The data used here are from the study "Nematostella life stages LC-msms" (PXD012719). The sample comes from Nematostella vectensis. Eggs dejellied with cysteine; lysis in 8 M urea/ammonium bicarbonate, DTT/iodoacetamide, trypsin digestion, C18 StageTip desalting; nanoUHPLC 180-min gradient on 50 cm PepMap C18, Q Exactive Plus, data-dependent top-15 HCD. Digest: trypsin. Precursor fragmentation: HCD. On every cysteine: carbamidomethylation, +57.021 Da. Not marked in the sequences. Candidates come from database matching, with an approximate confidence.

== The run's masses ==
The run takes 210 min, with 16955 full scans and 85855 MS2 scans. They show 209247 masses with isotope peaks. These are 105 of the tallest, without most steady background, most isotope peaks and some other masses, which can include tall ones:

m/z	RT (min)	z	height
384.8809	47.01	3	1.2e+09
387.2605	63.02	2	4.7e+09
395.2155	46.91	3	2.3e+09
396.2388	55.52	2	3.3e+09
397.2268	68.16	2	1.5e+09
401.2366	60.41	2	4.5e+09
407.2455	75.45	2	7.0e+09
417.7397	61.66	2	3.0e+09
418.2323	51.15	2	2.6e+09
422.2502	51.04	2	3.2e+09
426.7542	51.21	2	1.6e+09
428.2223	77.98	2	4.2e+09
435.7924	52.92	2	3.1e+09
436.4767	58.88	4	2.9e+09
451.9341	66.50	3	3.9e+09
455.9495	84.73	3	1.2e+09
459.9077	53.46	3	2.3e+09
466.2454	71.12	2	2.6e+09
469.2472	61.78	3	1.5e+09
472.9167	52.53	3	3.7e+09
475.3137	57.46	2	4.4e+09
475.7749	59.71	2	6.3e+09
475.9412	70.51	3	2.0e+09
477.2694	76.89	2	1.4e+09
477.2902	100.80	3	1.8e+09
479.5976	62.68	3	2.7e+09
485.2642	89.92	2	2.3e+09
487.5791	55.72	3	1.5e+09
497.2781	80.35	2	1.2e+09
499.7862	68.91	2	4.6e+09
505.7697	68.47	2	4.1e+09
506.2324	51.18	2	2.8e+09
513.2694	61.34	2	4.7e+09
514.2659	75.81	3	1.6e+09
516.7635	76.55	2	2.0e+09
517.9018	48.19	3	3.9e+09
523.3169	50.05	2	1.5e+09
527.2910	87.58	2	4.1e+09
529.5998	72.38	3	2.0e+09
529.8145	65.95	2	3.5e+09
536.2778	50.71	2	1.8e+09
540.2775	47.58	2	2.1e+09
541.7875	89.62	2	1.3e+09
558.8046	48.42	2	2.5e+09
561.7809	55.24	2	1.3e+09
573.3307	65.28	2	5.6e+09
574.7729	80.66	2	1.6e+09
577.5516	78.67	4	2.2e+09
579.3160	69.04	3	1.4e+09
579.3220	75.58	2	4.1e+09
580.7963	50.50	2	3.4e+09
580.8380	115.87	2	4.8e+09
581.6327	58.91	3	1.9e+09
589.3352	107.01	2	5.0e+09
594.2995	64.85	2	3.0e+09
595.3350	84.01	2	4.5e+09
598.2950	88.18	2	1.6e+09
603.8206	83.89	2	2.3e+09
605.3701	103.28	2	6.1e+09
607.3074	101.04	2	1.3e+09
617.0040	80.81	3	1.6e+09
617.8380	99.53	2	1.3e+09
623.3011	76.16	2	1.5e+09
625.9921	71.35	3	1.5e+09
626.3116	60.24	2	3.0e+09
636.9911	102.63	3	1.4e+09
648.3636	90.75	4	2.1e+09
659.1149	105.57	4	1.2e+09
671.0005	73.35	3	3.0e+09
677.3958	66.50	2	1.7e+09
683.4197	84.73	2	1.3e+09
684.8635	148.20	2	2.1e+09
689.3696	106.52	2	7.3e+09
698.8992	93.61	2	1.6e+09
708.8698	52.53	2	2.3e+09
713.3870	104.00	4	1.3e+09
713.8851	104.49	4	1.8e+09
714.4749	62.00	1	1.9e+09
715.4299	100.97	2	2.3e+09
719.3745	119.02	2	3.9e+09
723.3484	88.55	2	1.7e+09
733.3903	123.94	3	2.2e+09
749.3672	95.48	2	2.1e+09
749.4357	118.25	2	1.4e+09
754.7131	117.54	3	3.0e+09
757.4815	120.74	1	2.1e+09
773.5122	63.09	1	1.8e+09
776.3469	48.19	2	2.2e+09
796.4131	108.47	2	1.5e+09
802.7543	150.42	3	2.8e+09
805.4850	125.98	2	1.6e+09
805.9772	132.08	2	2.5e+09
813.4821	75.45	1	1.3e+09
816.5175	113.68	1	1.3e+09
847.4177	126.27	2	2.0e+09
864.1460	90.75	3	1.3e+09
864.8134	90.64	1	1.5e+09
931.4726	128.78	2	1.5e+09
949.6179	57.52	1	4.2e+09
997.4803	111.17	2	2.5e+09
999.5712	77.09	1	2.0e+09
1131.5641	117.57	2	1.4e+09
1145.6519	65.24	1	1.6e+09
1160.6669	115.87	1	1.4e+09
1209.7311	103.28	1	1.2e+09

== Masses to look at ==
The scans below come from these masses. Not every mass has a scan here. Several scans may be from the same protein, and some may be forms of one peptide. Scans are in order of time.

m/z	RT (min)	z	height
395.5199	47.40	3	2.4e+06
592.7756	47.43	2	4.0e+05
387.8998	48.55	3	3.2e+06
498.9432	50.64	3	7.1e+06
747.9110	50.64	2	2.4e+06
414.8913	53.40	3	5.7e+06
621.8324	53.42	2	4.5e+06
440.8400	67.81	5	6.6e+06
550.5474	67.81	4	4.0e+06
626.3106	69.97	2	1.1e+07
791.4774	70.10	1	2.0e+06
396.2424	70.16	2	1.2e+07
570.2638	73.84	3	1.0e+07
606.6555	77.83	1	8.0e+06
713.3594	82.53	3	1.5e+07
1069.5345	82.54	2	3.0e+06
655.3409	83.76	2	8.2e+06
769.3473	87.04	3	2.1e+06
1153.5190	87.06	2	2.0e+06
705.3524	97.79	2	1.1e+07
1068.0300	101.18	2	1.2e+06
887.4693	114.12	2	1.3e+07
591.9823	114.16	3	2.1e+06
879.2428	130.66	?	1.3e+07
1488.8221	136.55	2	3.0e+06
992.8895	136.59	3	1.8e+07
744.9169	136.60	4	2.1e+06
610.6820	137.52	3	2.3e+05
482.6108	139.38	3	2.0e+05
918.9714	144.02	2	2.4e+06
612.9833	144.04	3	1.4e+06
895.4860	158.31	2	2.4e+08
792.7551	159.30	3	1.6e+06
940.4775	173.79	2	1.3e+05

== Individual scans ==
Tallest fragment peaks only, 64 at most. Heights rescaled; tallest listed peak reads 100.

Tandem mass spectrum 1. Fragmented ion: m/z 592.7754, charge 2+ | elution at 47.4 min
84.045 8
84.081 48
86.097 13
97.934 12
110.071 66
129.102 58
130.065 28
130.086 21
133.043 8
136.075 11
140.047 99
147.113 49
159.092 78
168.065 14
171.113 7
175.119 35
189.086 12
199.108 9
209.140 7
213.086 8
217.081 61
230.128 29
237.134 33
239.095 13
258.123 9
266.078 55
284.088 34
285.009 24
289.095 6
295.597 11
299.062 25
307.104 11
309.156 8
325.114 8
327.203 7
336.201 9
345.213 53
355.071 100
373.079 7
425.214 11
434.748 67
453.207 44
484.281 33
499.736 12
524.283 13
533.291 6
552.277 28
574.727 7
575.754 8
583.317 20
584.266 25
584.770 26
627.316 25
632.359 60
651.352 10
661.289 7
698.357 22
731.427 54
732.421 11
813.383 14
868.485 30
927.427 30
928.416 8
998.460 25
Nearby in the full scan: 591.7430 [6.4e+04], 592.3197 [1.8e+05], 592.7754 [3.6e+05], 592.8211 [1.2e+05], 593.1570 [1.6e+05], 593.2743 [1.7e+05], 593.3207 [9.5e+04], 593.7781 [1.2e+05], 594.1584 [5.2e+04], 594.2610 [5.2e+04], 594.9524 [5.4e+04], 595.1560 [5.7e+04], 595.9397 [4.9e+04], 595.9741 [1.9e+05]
Call: WANDASEHVR, probability 99%
Protein: Staphylococcal nuclease domain-containing protein 1 (NEMVEDRAFT_v1g183195, A7RXU0)
Ion assignments: 84.045 imm E-H2O, 110.071 imm H, 159.092 imm W, 175.119 y1, 230.128 a2, 258.123 b2, 453.207 internal-SEHV, 499.736 y9²⁺, 584.266 parent-NH3²⁺, 584.770 parent-NH3²⁺+i, 627.316 y5, 698.357 y6, 813.383 y7, 927.427 y8, 998.460 y9

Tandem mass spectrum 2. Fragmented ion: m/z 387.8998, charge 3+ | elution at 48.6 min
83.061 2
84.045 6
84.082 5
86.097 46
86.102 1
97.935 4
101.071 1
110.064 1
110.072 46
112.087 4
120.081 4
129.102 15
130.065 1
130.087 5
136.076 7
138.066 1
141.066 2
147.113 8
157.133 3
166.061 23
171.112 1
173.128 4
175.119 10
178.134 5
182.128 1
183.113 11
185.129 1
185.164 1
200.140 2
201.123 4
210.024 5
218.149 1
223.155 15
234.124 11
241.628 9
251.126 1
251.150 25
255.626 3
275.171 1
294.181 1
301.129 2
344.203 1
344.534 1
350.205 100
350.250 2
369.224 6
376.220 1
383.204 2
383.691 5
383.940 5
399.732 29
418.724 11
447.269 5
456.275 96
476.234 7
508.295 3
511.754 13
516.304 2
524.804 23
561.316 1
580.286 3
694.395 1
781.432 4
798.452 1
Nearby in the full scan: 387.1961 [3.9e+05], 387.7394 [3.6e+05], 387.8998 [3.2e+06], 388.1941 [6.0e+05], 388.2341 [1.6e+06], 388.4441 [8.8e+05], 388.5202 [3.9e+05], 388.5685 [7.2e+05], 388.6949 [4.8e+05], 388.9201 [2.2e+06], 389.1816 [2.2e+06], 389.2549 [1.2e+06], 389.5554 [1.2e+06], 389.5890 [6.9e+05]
Call: IHLSSVRPPR, probability 99%
Protein: Staphylococcal nuclease domain-containing protein 1 (NEMVEDRAFT_v1g183195, A7RXU0)
Ion assignments: 86.097 imm L/I, 110.072 imm H, 112.087 imm R-NH3, 173.128 internal-LS-CO, 175.119 y1, 183.113 internal-LS-H2O, 201.123 internal-LS, 223.155 a2, 251.150 b2, 350.205 y9³⁺, 369.224 y3, 399.732 y7²⁺, 447.269 y8-H2O²⁺, 456.275 y8²⁺, 508.295 y4-NH3, 524.804 y9²⁺, 694.395 y6-NH3, 781.432 y7-NH3, 798.452 y7

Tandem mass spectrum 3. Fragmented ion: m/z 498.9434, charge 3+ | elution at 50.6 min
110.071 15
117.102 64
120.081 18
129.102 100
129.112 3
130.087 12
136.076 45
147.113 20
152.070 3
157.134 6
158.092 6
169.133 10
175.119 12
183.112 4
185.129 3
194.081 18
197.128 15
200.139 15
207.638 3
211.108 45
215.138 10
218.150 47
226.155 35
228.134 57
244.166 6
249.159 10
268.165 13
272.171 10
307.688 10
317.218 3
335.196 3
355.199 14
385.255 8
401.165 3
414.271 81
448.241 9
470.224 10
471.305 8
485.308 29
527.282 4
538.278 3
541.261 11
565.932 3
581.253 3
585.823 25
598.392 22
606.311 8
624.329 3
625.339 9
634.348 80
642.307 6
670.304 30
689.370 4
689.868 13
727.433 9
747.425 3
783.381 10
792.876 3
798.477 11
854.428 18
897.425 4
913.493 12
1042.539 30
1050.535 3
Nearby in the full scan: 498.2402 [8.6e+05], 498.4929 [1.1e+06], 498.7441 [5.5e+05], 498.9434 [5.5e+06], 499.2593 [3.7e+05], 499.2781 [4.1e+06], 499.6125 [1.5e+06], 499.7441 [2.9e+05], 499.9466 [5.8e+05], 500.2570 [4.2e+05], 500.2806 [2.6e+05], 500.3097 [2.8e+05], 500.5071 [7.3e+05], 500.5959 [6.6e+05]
Call: VQPKEDAELAPVAK, probability 99%
Protein: Staphylococcal nuclease domain-containing protein 1 (NEMVEDRAFT_v1g183195, A7RXU0)
Ion assignments: 129.102 y1-H2O, 130.087 y1-NH3, 147.113 y1, 157.134 internal-LA-CO, 169.133 internal-PV-CO, 185.129 internal-LA, 197.128 internal-PV, 200.139 a2, 207.638 y4²⁺, 211.108 b2-NH3, 218.150 y2, 226.155 internal-PK, 228.134 b2, 268.165 internal-APV, 317.218 y3, 355.199 internal-PKE, 414.271 y4, 470.224 internal-PKED, 485.308 y5, 541.261 internal-PKEDA, 585.823 y11²⁺, 598.392 y6, 625.339 y12-H2O²⁺, 634.348 y12²⁺, 670.304 internal-PKEDAE, 689.370 y13-H2O²⁺, 689.868 y13-NH3²⁺, 727.433 y7, 798.477 y8, 897.425 b8, 913.493 y9, 1042.539 y10

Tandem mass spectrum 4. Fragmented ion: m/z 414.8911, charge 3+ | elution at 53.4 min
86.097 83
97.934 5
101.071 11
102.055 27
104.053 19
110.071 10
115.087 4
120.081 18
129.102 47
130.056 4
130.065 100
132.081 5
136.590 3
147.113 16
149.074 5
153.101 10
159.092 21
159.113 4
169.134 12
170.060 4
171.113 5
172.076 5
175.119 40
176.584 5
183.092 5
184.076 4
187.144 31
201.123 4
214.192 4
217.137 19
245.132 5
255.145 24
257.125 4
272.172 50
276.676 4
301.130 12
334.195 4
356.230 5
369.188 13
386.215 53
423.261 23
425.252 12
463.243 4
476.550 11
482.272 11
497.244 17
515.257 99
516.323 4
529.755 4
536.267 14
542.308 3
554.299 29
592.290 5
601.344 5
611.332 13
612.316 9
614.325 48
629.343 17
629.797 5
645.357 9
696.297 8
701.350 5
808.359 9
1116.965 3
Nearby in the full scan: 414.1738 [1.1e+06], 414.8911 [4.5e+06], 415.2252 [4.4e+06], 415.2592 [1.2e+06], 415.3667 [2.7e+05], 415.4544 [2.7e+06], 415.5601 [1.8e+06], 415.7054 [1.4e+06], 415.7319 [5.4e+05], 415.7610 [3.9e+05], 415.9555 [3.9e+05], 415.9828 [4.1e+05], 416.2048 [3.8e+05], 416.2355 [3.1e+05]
Call: KINWSVENPR, probability 99%
Protein: Staphylococcal nuclease domain-containing protein 1 (NEMVEDRAFT_v1g183195, A7RXU0)
Ion assignments: 86.097 imm L/I, 102.055 imm E, 136.590 y2²⁺, 159.092 imm W, 175.119 y1, 214.192 a2, 255.145 y2-NH3, 272.172 y2, 301.130 internal-NW, 356.230 b3, 369.188 y3-NH3, 386.215 y3, 497.244 y4-H2O, 515.257 y4, 542.308 b4, 601.344 a5, 611.332 b5-H2O, 612.316 b5-NH3, 614.325 y5, 629.343 b5

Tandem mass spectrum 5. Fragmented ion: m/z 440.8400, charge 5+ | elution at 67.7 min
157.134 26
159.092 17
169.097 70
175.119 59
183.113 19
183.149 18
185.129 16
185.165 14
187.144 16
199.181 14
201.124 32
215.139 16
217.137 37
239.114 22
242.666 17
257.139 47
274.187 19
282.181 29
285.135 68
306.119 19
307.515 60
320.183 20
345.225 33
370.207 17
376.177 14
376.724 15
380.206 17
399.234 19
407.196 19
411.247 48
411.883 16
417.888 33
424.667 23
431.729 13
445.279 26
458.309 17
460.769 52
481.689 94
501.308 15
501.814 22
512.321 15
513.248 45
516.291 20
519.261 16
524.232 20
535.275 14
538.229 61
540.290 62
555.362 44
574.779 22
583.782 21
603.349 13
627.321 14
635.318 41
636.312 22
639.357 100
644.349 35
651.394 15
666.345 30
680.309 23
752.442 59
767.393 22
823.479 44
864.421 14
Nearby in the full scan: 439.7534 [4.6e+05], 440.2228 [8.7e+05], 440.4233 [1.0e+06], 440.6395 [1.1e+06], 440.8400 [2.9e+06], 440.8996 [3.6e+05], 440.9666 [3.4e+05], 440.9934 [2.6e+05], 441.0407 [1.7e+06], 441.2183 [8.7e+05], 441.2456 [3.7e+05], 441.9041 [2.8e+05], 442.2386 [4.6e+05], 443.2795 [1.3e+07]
Call: HFLDTHTGKEIPAIVEHVR picked at isotope +1, probability 99%
Protein: Staphylococcal nuclease domain-containing protein 1 (NEMVEDRAFT_v1g183195, A7RXU0)
Ion assignments: 157.134 internal-AI-CO, 169.097 internal-PA, 175.119 y1, 185.129 internal-AI, 239.114 internal-TH, 257.139 a2, 274.187 y2, 282.181 internal-IPA, 285.135 b2, 307.515 y8³⁺, 320.183 y5²⁺, 376.177 b6²⁺, 376.724 y6²⁺, 380.206 b3-H2O, 411.247 y3, 460.769 y8²⁺, 513.248 b4, 519.261 b9²⁺, 540.290 y4, 574.779 b10-H2O²⁺, 583.782 b10²⁺, 639.357 y5, 752.442 y6, 823.479 y7

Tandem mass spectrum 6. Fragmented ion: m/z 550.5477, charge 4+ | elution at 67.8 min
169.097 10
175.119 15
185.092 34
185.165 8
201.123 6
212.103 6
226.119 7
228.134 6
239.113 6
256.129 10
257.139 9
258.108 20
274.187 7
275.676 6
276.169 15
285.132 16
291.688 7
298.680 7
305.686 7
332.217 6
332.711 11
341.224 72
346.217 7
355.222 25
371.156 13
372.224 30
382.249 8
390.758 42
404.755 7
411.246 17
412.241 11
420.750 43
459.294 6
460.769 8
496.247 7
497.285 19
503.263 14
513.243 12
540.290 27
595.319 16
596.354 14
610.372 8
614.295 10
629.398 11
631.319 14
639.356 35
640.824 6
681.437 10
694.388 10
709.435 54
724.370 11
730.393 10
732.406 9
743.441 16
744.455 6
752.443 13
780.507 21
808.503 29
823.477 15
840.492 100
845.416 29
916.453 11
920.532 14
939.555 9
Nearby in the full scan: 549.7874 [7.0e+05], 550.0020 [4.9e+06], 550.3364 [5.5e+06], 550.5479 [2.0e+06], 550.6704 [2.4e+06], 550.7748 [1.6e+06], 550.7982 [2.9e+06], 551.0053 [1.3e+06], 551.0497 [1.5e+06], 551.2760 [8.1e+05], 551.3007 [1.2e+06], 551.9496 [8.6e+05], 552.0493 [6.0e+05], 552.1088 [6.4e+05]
Call: HFLDTHTGKEIPAIVEHVR, probability 99%
Protein: Staphylococcal nuclease domain-containing protein 1 (NEMVEDRAFT_v1g183195, A7RXU0)
Ion assignments: 175.119 y1, 257.139 a2, 274.187 y2, 285.132 b2, 411.246 y3, 412.241 y7²⁺, 460.769 y8²⁺, 513.243 b4, 540.290 y4, 614.295 b5, 631.319 b11-H2O²⁺, 639.356 y5, 724.370 b13²⁺, 752.443 y6, 823.477 y7, 920.532 y8
Another precursor seems to contribute: RKPDLVVPNGLNVVK [z=3] - 459.294 y4, 497.285 b4, 629.398 y6, 709.435 b6, 743.441 y7, 808.503 b7, 840.492 y8

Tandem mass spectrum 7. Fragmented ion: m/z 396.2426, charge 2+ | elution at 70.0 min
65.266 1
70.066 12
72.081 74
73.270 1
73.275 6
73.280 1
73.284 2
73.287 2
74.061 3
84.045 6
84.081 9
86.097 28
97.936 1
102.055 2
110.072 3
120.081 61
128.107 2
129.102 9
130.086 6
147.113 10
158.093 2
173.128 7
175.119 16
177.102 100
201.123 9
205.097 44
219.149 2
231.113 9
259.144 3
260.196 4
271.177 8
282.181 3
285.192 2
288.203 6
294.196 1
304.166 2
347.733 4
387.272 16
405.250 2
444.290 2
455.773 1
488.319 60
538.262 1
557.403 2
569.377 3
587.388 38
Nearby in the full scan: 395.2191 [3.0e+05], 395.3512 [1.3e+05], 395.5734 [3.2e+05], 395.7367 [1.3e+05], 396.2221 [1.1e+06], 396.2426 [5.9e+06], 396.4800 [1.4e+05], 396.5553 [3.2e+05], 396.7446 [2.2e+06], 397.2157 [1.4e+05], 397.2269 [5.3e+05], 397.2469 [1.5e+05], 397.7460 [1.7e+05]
Call: GFVTVLR, probability 99%
Protein: Staphylococcal nuclease domain-containing protein 1 (NEMVEDRAFT_v1g183195, A7RXU0)
Ion assignments: 72.081 imm V, 74.061 imm T, 86.097 imm L/I, 120.081 imm F, 158.093 y1-NH3, 173.128 internal-VT-CO, 175.119 y1, 177.102 a2, 201.123 internal-VT, 205.097 b2, 271.177 y2-NH3, 285.192 y5-H2O²⁺, 288.203 y2, 294.196 y5²⁺, 304.166 b3, 387.272 y3, 488.319 y4, 569.377 y5-H2O, 587.388 y5

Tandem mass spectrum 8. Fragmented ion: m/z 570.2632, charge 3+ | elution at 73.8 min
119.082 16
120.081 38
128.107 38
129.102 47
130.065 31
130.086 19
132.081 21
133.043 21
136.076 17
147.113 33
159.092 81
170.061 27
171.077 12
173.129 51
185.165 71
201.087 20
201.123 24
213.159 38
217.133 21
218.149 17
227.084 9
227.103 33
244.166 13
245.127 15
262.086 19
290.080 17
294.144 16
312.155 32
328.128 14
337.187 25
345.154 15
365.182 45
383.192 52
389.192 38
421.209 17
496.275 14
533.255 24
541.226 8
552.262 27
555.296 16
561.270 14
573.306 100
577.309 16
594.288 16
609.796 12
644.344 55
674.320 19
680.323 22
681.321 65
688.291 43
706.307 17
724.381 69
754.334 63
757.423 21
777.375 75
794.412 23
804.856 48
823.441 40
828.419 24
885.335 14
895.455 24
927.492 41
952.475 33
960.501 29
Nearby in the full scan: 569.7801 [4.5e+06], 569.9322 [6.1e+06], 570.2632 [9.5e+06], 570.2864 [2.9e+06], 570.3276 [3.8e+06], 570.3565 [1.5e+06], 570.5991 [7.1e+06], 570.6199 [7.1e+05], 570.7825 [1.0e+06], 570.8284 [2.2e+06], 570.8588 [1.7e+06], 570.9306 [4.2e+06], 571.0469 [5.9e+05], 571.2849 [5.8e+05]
Call: EGDKEFPEPFADEAK, probability 90%
Protein: Staphylococcal nuclease domain-containing protein 1 (NEMVEDRAFT_v1g183195, A7RXU0)
Ion assignments: 120.081 imm F, 129.102 y1-H2O, 130.086 y1-NH3, 147.113 y1, 201.123 y2-NH3, 218.149 y2, 389.192 y7²⁺, 533.255 y5, 541.226 b5-H2O, 680.323 y6, 688.291 b6-H2O, 706.307 b6, 777.375 y7

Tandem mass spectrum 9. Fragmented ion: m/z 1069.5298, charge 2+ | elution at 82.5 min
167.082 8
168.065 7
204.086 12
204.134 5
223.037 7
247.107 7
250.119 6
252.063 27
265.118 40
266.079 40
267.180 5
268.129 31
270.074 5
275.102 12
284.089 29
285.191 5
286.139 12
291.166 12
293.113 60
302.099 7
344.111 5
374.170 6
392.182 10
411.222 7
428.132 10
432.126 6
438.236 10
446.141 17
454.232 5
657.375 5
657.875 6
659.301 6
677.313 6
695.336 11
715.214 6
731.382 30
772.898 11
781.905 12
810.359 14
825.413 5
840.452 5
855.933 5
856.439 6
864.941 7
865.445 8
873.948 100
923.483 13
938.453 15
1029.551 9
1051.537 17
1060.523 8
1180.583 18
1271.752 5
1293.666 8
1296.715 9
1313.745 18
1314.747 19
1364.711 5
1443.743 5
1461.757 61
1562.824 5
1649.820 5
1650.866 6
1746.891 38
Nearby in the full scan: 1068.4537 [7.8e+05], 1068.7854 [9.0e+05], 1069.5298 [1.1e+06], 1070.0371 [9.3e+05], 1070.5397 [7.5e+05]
Call: EYVPSTPAIEIKDQEFSGK, probability 90%
Protein: Staphylococcal nuclease domain-containing protein 1 (NEMVEDRAFT_v1g183195, A7RXU0)
Ion assignments: 204.134 y2, 265.118 a2, 268.129 internal-PST-H2O, 275.102 b2-H2O, 286.139 internal-PST, 291.166 y3, 293.113 b2, 374.170 b3-H2O, 392.182 b3, 411.222 internal-PAIE, 438.236 y4, 454.232 internal-PSTPA, 659.301 b6-H2O, 677.313 b6, 695.336 y6, 731.382 y13²⁺, 772.898 y14-H2O²⁺, 781.905 y14²⁺, 810.359 y7, 864.941 y16-H2O²⁺, 865.445 y16-H2O²⁺+i, 873.948 y16²⁺, 923.483 y17²⁺, 938.453 y8, 1051.537 y9, 1060.523 parent-H2O²⁺, 1180.583 y10, 1293.666 y11, 1364.711 y12, 1443.743 b13, 1461.757 y13, 1746.891 y16

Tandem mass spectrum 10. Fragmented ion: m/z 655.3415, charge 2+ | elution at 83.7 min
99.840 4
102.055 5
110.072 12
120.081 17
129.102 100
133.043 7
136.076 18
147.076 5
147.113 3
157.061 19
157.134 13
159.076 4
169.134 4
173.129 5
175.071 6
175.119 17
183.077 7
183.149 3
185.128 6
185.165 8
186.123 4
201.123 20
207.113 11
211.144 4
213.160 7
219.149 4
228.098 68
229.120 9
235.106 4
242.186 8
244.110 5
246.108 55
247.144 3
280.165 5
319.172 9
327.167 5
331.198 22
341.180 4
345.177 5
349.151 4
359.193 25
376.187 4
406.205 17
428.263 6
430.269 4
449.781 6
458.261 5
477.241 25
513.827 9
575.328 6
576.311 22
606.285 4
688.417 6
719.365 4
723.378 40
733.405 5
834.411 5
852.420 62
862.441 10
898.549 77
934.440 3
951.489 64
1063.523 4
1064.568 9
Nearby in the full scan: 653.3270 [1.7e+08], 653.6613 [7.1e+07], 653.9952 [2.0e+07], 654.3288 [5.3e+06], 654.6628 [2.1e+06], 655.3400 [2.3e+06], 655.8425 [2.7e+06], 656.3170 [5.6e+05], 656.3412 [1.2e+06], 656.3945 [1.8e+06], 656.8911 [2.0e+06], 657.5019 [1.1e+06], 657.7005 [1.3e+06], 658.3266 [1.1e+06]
Call: SSAIVEFVASGSR, probability 99%
Protein: Staphylococcal nuclease domain-containing protein 1 (NEMVEDRAFT_v1g183195, A7RXU0)
Ion assignments: 102.055 imm E, 120.081 imm F, 147.076 a2, 157.061 b2-H2O, 157.134 internal-AI-CO, 159.076 internal-SA, 175.071 b2, 175.119 y1, 185.128 internal-AI, 185.165 internal-IV-CO, 201.123 internal-VE-CO, 213.160 internal-IV, 219.149 internal-FV-CO, 228.098 b3-H2O, 229.120 internal-VE, 246.108 b3, 247.144 internal-FV, 319.172 y3, 331.198 a4, 341.180 b4-H2O, 359.193 b4, 376.187 internal-VEF, 406.205 y4, 430.269 a5, 458.261 b5, 477.241 y5, 576.311 y6, 723.378 y7, 834.411 y8-H2O, 852.420 y8, 951.489 y9, 1064.568 y10

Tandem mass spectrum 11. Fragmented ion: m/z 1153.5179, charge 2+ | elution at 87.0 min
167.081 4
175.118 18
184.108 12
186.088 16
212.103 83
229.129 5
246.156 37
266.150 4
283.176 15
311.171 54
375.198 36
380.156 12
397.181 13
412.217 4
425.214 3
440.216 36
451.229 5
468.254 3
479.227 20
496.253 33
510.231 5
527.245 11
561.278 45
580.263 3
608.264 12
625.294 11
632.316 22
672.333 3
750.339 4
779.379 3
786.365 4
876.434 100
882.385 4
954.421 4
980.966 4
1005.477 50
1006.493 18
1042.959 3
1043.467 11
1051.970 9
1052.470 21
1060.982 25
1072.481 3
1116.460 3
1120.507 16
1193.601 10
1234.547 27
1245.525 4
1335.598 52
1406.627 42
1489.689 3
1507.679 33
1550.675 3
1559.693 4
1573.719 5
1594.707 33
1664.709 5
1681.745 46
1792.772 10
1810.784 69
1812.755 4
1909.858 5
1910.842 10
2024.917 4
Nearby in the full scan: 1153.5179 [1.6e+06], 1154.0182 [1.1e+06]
Call: ANPNVESSTATNDEPFAWEAR, probability 99%
Protein: Staphylococcal nuclease domain-containing protein 1 (NEMVEDRAFT_v1g183195, A7RXU0)
Ion assignments: 175.118 y1, 184.108 internal-NP-CO, 186.088 b2, 212.103 internal-NP, 229.129 y2-NH3, 246.156 y2, 311.171 internal-PNV, 375.198 y3, 380.156 b4-NH3, 397.181 b4, 425.214 internal-NPNV, 440.216 internal-PNVE, 468.254 a5, 479.227 b5-NH3, 496.253 b5, 527.245 internal-PNVES, 561.278 y4, 608.264 b6-NH3, 625.294 b6, 632.316 y5, 779.379 y6, 876.434 y7, 882.385 b9-H2O, 954.421 b10-NH3, 1005.477 y8, 1051.970 y19-H2O²⁺, 1052.470 y19-NH3²⁺, 1060.982 y19²⁺, 1072.481 b11, 1120.507 y9, 1234.547 y10, 1335.598 y11, 1406.627 y12, 1507.679 y13, 1594.707 y14, 1664.709 y15-NH3, 1681.745 y15, 1792.772 y16-H2O, 1810.784 y16, 1909.858 y17

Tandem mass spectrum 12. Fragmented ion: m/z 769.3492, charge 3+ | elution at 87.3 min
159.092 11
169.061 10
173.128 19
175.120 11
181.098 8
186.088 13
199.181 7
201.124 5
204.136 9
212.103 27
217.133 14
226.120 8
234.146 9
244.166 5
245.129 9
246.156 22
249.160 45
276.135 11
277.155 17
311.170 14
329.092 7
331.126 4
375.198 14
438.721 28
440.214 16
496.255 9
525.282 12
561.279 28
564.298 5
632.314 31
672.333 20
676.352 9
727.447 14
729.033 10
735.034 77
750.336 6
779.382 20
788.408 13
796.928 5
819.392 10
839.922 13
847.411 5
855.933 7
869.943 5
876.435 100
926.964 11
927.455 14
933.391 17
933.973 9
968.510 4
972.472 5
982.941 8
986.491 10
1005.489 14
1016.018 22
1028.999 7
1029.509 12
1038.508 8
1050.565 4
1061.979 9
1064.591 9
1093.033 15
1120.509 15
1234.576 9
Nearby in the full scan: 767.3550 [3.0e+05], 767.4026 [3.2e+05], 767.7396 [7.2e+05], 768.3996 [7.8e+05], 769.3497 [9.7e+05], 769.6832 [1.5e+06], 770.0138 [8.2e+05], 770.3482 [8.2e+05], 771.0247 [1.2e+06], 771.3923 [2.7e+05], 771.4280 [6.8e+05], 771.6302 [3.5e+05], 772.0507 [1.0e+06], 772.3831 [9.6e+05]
Same neutral mass as scan 11, at another charge and at about the same time. Shared peaks include that scan's y2, y3, y4, y5, y6, y7, y8 and y9.
Call: ANPNVESSTATNDEPFAWEAR, probability 99%
Protein: Staphylococcal nuclease domain-containing protein 1 (NEMVEDRAFT_v1g183195, A7RXU0)
Ion assignments: 159.092 imm W, 169.061 b2-NH3, 175.120 y1, 186.088 b2, 246.156 y2, 311.170 internal-PNV, 331.126 internal-TND, 375.198 y3, 438.721 y7²⁺, 440.214 internal-PNVE, 496.255 b5, 561.279 y4, 632.314 y5, 779.382 y6, 876.435 y7, 1005.489 y8, 1120.509 y9

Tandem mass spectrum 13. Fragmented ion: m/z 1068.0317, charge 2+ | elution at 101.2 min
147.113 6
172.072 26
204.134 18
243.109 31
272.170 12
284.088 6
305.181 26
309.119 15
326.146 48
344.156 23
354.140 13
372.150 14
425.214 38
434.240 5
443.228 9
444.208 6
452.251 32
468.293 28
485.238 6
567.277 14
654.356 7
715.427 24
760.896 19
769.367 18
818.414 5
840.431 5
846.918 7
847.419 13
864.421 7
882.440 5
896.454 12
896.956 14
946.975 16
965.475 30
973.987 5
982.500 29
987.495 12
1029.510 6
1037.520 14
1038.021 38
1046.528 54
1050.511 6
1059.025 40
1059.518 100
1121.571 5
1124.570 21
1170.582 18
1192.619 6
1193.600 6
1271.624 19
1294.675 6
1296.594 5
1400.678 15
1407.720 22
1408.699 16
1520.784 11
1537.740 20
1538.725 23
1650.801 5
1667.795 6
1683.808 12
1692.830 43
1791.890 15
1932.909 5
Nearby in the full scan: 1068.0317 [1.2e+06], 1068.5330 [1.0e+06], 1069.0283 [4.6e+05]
Call: (carb)-QATVGDINTARPGMLDFTGK, probability 90%
Protein: ACB domain-containing protein (NEMVEDRAFT_v1g81002, A7RG39)
Ion assignments: 147.113 y1, 172.072 b1, 204.134 y2, 243.109 b2, 305.181 y3, 326.146 b3-H2O, 344.156 b3, 425.214 b4-H2O, 434.240 y4-H2O, 443.228 b4, 444.208 internal-DINT, 452.251 y4, 567.277 y5, 760.896 y14²⁺, 818.414 y15²⁺, 846.918 y16²⁺, 847.419 y16²⁺+i, 896.454 y17²⁺, 896.956 y17²⁺+i, 946.975 y18²⁺, 965.475 y9, 973.987 y19-NH3²⁺, 982.500 y19²⁺, 1059.025 parent-H2O²⁺, 1059.518 parent-NH3²⁺, 1121.571 y10, 1170.582 b11, 1192.619 y11, 1407.720 y13, 1520.784 y14, 1683.808 b16, 1692.830 y16, 1791.890 y17

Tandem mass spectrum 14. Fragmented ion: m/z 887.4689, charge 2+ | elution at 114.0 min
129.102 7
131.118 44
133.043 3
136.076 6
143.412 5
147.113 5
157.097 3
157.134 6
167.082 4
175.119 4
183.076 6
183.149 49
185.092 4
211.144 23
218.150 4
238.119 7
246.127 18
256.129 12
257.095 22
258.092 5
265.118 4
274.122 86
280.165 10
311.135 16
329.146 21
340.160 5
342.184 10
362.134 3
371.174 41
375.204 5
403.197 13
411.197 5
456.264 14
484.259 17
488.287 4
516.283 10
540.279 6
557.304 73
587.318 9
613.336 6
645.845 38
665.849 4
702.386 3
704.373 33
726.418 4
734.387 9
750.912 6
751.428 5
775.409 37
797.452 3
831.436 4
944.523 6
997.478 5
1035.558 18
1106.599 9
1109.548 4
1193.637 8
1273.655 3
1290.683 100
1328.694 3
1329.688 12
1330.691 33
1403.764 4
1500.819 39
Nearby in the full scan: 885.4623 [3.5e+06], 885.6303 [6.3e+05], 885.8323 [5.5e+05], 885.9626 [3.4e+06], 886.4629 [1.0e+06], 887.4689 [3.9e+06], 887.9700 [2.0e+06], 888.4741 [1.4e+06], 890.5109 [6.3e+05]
Call: LCPLPSAFIAFPNQAK, probability 99%
Protein: Staphylococcal nuclease domain-containing protein 1 (NEMVEDRAFT_v1g183195, A7RXU0)
Ion assignments: 129.102 y1-H2O, 133.043 imm C(cam), 147.113 y1, 157.097 internal-PS-CO, 167.082 internal-PS-H2O, 183.149 internal-PL-CO, 185.092 internal-PS, 211.144 internal-PL, 218.150 y2, 238.119 internal-PSA-H2O, 246.127 a2, 256.129 internal-PSA, 258.092 internal-CP, 274.122 b2, 340.160 internal-PNQ, 371.174 b3, 403.197 internal-PSAF, 411.197 internal-PNQA, 456.264 a4, 484.259 b4, 516.283 internal-PSAFI, 540.279 y5-NH3, 557.304 y5, 587.318 internal-PSAFIA, 613.336 internal-PLPSAF, 645.845 y12²⁺, 702.386 y13²⁺, 704.373 y6, 750.912 y14²⁺, 775.409 y7, 1035.558 y9, 1106.599 y10, 1193.637 y11, 1273.655 y12-NH3, 1290.683 y12, 1403.764 y13, 1500.819 y14

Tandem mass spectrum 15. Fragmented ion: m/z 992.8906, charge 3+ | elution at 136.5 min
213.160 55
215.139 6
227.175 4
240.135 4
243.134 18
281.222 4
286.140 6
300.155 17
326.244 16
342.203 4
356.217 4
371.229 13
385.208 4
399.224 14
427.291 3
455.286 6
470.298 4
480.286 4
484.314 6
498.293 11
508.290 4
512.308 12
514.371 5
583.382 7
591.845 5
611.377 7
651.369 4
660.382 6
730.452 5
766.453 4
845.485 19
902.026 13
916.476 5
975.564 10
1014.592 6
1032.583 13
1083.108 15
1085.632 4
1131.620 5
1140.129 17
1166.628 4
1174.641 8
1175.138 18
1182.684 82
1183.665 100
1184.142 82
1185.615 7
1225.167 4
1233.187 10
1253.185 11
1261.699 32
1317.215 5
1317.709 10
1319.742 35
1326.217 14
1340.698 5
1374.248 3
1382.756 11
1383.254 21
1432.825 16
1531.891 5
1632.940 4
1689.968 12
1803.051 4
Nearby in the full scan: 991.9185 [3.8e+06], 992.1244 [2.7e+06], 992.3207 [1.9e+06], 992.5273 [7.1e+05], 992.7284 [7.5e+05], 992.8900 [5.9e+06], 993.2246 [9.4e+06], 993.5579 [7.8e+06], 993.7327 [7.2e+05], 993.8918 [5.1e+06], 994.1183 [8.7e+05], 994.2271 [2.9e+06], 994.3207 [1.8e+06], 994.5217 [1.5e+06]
Call: VILEGVSNTNFLGTVIHPAGNISELLLR, probability 99%
Protein: Staphylococcal nuclease domain-containing protein 1 (NEMVEDRAFT_v1g183195, A7RXU0)
Ion assignments: 213.160 b2, 215.139 internal-LE-CO, 227.175 internal-IL, 243.134 internal-LE, 286.140 internal-EGV, 300.155 internal-LEG, 326.244 b3, 356.217 internal-ILE, 371.229 internal-LGTV, 399.224 internal-LEGV, 427.291 a4, 455.286 b4, 484.314 a5, 512.308 b5, 514.371 y4, 583.382 a6, 591.845 y11²⁺, 611.377 b6, 651.369 y12-H2O²⁺, 660.382 y12²⁺, 730.452 y6, 766.453 y14²⁺, 845.485 y16²⁺, 902.026 y17²⁺, 975.564 y18²⁺, 1014.592 y9, 1032.583 y19²⁺, 1083.108 y20²⁺, 1085.632 y10, 1131.620 y21-NH3²⁺, 1140.129 y21²⁺, 1174.641 y22-H2O²⁺, 1175.138 y22-NH3²⁺, 1182.684 y11, 1233.187 y23²⁺, 1253.185 y24-NH3²⁺, 1261.699 y24²⁺, 1317.215 y25-H2O²⁺, 1317.709 y25-NH3²⁺, 1319.742 y12, 1326.217 y25²⁺, 1374.248 y26-NH3²⁺, 1382.756 y26²⁺, 1383.254 y26²⁺+i, 1432.825 y13, 1531.891 y14, 1632.940 y15, 1689.968 y16, 1803.051 y17

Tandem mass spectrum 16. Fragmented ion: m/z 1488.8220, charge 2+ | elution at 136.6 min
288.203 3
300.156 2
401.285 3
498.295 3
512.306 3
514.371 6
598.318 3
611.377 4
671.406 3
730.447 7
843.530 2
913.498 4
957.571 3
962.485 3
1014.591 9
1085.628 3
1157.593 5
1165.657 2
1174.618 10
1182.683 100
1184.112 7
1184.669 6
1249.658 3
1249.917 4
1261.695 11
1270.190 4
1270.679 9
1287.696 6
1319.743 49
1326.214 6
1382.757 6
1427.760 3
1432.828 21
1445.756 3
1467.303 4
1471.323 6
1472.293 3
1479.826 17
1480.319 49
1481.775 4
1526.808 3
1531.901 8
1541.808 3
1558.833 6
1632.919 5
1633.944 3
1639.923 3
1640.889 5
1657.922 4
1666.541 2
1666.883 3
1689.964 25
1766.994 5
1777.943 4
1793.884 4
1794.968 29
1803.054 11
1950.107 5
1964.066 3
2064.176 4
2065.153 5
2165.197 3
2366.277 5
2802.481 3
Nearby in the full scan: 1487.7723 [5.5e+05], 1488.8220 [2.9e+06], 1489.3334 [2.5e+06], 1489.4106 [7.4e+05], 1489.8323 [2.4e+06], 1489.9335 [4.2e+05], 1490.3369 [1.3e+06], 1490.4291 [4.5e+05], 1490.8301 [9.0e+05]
The same neutral mass as scan 15, in a different charge state and at about the same time. Shared peaks include that scan's y13, y14, y15, y16, y17, y24²⁺, y25²⁺ and y26²⁺.
Call: VILEGVSNTNFLGTVIHPAGNISELLLR, probability 90%
Protein: Staphylococcal nuclease domain-containing protein 1 (NEMVEDRAFT_v1g183195, A7RXU0)
Ion assignments: 288.203 y2, 300.156 internal-LEG, 401.285 y3, 512.306 b5, 514.371 y4, 611.377 b6, 730.447 y6, 843.530 y7, 913.498 b9, 957.571 y8, 1014.591 y9, 1085.628 y10, 1157.593 b11-NH3, 1165.657 y11-NH3, 1174.618 b11, 1182.683 y11, 1261.695 y24²⁺, 1270.679 b12-NH3, 1287.696 b12, 1319.743 y12, 1326.214 y25²⁺, 1382.757 y26²⁺, 1427.760 b14-H2O, 1432.828 y13, 1445.756 b14, 1479.826 parent-H2O²⁺, 1480.319 parent-NH3²⁺, 1526.808 b15-H2O, 1531.901 y14, 1632.919 y15, 1639.923 b16-H2O, 1640.889 b16-NH3, 1657.922 b16, 1689.964 y16, 1777.943 b17-NH3, 1794.968 b17, 1803.054 y17, 1950.107 y18, 2064.176 y19, 2165.197 y20, 2366.277 y22

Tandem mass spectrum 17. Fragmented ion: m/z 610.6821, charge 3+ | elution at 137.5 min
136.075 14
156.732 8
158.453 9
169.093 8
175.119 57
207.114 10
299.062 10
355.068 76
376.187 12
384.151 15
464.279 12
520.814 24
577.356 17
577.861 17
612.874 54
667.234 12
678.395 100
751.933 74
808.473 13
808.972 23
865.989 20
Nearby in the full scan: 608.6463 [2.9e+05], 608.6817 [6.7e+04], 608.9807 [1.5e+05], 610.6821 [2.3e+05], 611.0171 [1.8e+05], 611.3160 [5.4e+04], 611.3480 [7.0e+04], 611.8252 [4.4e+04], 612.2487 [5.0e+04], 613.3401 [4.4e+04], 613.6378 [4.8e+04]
Call: VDLFMALITAPVRLDR, probability 99%
Protein: Hexosyltransferase (NEMVEDRAFT_v1g243504, A7S848)
Ion assignments: 175.119 y1, 376.187 internal-DLF, 464.279 y8²⁺, 520.814 y9²⁺, 577.356 y10²⁺, 577.861 y10²⁺+i, 612.874 y11²⁺, 678.395 y12²⁺, 751.933 y13²⁺, 808.473 y14²⁺, 808.972 y14²⁺+i, 865.989 y15²⁺

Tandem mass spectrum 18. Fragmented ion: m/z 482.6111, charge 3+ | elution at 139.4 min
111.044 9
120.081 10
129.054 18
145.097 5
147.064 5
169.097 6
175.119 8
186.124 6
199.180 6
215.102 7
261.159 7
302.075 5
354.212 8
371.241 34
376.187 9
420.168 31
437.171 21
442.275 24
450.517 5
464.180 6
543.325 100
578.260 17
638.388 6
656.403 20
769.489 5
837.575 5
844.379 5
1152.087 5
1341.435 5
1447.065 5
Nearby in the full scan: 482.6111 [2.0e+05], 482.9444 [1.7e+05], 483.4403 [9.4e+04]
Call: VDLFMALITAPVR, probability 99%
Protein: Hexosyltransferase (NEMVEDRAFT_v1g243504, A7S848)
Ion assignments: 120.081 imm F, 169.097 internal-AP, 175.119 y1, 186.124 y3²⁺, 215.102 b2, 261.159 internal-LF, 354.212 y3-NH3, 371.241 y3, 376.187 internal-DLF, 442.275 y4, 543.325 y5, 656.403 y6, 769.489 y7

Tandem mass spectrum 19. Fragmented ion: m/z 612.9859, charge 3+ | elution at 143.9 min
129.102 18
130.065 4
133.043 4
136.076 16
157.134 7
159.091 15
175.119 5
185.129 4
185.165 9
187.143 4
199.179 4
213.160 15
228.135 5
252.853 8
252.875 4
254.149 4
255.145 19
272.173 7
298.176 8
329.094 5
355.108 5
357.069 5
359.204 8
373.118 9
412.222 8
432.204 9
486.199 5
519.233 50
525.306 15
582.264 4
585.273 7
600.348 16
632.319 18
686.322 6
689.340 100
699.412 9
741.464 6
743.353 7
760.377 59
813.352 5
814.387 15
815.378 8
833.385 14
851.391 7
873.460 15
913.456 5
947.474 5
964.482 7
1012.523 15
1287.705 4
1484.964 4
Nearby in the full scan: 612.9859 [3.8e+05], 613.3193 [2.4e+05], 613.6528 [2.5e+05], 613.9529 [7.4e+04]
Call: ETCLVTFLLAGISCPR, probability 99%
Protein: Staphylococcal nuclease domain-containing protein 1 (NEMVEDRAFT_v1g183195, A7RXU0)
Ion assignments: 133.043 imm C(cam), 157.134 internal-LA-CO, 175.119 y1, 185.129 internal-LA, 185.165 internal-LV-CO, 213.160 internal-LV, 255.145 y2-NH3, 272.173 y2, 373.118 b3-H2O, 432.204 y3, 486.199 b4-H2O, 519.233 y4, 585.273 b5-H2O, 632.319 y5, 686.322 b6-H2O, 689.340 y6, 743.353 y7-NH3, 760.377 y7, 833.385 b7-H2O, 851.391 b7, 873.460 y8, 964.482 b8

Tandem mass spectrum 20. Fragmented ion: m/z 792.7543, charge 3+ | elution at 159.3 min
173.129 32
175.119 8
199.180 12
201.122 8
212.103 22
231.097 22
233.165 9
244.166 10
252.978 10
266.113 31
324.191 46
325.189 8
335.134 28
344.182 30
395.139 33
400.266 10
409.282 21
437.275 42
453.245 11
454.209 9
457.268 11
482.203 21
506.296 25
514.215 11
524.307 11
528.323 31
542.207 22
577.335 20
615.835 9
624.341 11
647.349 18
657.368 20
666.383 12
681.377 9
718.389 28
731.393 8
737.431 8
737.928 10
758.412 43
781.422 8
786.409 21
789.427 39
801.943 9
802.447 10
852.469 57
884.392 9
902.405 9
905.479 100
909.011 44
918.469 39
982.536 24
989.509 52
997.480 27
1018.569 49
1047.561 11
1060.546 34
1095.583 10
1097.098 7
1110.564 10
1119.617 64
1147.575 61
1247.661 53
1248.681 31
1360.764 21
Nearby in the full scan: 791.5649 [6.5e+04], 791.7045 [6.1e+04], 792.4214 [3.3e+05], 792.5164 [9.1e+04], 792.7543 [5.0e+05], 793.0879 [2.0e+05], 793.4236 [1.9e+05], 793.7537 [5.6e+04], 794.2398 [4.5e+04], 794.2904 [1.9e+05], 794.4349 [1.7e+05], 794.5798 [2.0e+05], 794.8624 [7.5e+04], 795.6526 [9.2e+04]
Call: no confident match

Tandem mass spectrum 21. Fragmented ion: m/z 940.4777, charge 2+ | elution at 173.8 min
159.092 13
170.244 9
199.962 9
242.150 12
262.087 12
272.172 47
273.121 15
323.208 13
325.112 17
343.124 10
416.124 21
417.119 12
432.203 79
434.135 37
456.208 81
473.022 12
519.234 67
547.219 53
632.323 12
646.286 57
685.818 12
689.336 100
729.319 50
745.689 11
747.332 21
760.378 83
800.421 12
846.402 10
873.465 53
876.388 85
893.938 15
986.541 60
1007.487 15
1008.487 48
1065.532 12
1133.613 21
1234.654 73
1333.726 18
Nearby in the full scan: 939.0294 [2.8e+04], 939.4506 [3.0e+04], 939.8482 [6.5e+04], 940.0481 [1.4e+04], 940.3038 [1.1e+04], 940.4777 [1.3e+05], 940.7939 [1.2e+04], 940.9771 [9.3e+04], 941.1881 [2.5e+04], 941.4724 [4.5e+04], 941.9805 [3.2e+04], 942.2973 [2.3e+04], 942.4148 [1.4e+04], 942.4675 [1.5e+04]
Compared with scan 19, this peptide measures about 43.00 Da heavier. Shared peaks include scan 19's y2, y3, y4, y5, y6, y7 and y8. Moved by the same mass: scan 19's b8 to 1007.487.
Call: (carb)-ETCLVTFLLAGISCPR, probability 90%
Protein: Staphylococcal nuclease domain-containing protein 1 (NEMVEDRAFT_v1g183195, A7RXU0)
Ion assignments: 242.150 internal-LAG, 262.087 internal-TC, 272.172 y2, 416.124 b3-H2O, 432.203 y3, 434.135 b3, 519.234 y4, 547.219 b4, 632.323 y5, 646.286 b5, 689.336 y6, 729.319 b6-H2O, 747.332 b6, 760.378 y7, 873.465 y8, 876.388 b7-H2O, 986.541 y9, 1007.487 b8, 1133.613 y10, 1234.654 y11, 1333.726 y12

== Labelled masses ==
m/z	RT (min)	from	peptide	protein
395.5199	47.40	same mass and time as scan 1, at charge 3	WANDASEHVR	Staphylococcal nuclease domain-containing protein 1 (A7RXU0)
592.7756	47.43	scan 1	WANDASEHVR	Staphylococcal nuclease domain-containing protein 1 (A7RXU0)
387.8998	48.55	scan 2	IHLSSVRPPR	Staphylococcal nuclease domain-containing protein 1 (A7RXU0)
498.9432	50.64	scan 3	VQPKEDAELAPVAK	Staphylococcal nuclease domain-containing protein 1 (A7RXU0)
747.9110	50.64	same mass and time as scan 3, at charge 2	VQPKEDAELAPVAK	Staphylococcal nuclease domain-containing protein 1 (A7RXU0)
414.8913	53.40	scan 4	KINWSVENPR	Staphylococcal nuclease domain-containing protein 1 (A7RXU0)
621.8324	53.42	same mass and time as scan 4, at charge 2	KINWSVENPR	Staphylococcal nuclease domain-containing protein 1 (A7RXU0)
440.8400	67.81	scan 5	HFLDTHTGKEIPAIVEHVR picked at isotope +1	Staphylococcal nuclease domain-containing protein 1 (A7RXU0)
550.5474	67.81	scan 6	HFLDTHTGKEIPAIVEHVR	Staphylococcal nuclease domain-containing protein 1 (A7RXU0)
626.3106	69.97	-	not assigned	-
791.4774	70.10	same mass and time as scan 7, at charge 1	GFVTVLR	Staphylococcal nuclease domain-containing protein 1 (A7RXU0)
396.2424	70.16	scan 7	GFVTVLR	Staphylococcal nuclease domain-containing protein 1 (A7RXU0)
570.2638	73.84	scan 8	EGDKEFPEPFADEAK	Staphylococcal nuclease domain-containing protein 1 (A7RXU0)
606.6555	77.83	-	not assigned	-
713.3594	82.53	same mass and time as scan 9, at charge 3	EYVPSTPAIEIKDQEFSGK	Staphylococcal nuclease domain-containing protein 1 (A7RXU0)
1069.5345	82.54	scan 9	EYVPSTPAIEIKDQEFSGK	Staphylococcal nuclease domain-containing protein 1 (A7RXU0)
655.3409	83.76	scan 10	SSAIVEFVASGSR	Staphylococcal nuclease domain-containing protein 1 (A7RXU0)
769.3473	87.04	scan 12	ANPNVESSTATNDEPFAWEAR	Staphylococcal nuclease domain-containing protein 1 (A7RXU0)
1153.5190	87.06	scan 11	ANPNVESSTATNDEPFAWEAR	Staphylococcal nuclease domain-containing protein 1 (A7RXU0)
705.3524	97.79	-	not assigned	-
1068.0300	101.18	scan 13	(carb)-QATVGDINTARPGMLDFTGK	ACB domain-containing protein (A7RG39)
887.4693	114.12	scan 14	LCPLPSAFIAFPNQAK	Staphylococcal nuclease domain-containing protein 1 (A7RXU0)
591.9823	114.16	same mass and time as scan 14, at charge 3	LCPLPSAFIAFPNQAK	Staphylococcal nuclease domain-containing protein 1 (A7RXU0)
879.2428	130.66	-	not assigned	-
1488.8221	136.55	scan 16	VILEGVSNTNFLGTVIHPAGNISELLLR	Staphylococcal nuclease domain-containing protein 1 (A7RXU0)
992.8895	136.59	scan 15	VILEGVSNTNFLGTVIHPAGNISELLLR	Staphylococcal nuclease domain-containing protein 1 (A7RXU0)
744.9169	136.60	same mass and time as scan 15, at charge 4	VILEGVSNTNFLGTVIHPAGNISELLLR	Staphylococcal nuclease domain-containing protein 1 (A7RXU0)
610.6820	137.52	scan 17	VDLFMALITAPVRLDR	Hexosyltransferase (A7S848)
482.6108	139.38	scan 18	VDLFMALITAPVR	Hexosyltransferase (A7S848)
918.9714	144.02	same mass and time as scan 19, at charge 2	ETCLVTFLLAGISCPR	Staphylococcal nuclease domain-containing protein 1 (A7RXU0)
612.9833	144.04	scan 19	ETCLVTFLLAGISCPR	Staphylococcal nuclease domain-containing protein 1 (A7RXU0)
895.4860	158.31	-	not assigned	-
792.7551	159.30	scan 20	not assigned	-
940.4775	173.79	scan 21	(carb)-ETCLVTFLLAGISCPR	Staphylococcal nuclease domain-containing protein 1 (A7RXU0)

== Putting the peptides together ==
- Scans 1, 2, 3, 4, 5, 6, 7, 8, 9, 10, 11, 12, 14, 15, 16, 19 and 21: 13 peptides of Staphylococcal nuclease domain-containing protein 1 (NEMVEDRAFT_v1g183195, A7RXU0). These scans cover residues 52-72, 155-193, 224-238, 252-279, 317-335, 357-380, 447-453, 516-528, 536-551 and 767-782 of its 897 residues.
- Scans 17 and 18: 2 peptides of Hexosyltransferase (NEMVEDRAFT_v1g243504, A7S848). These scans cover residues 75-90 of its 366 residues.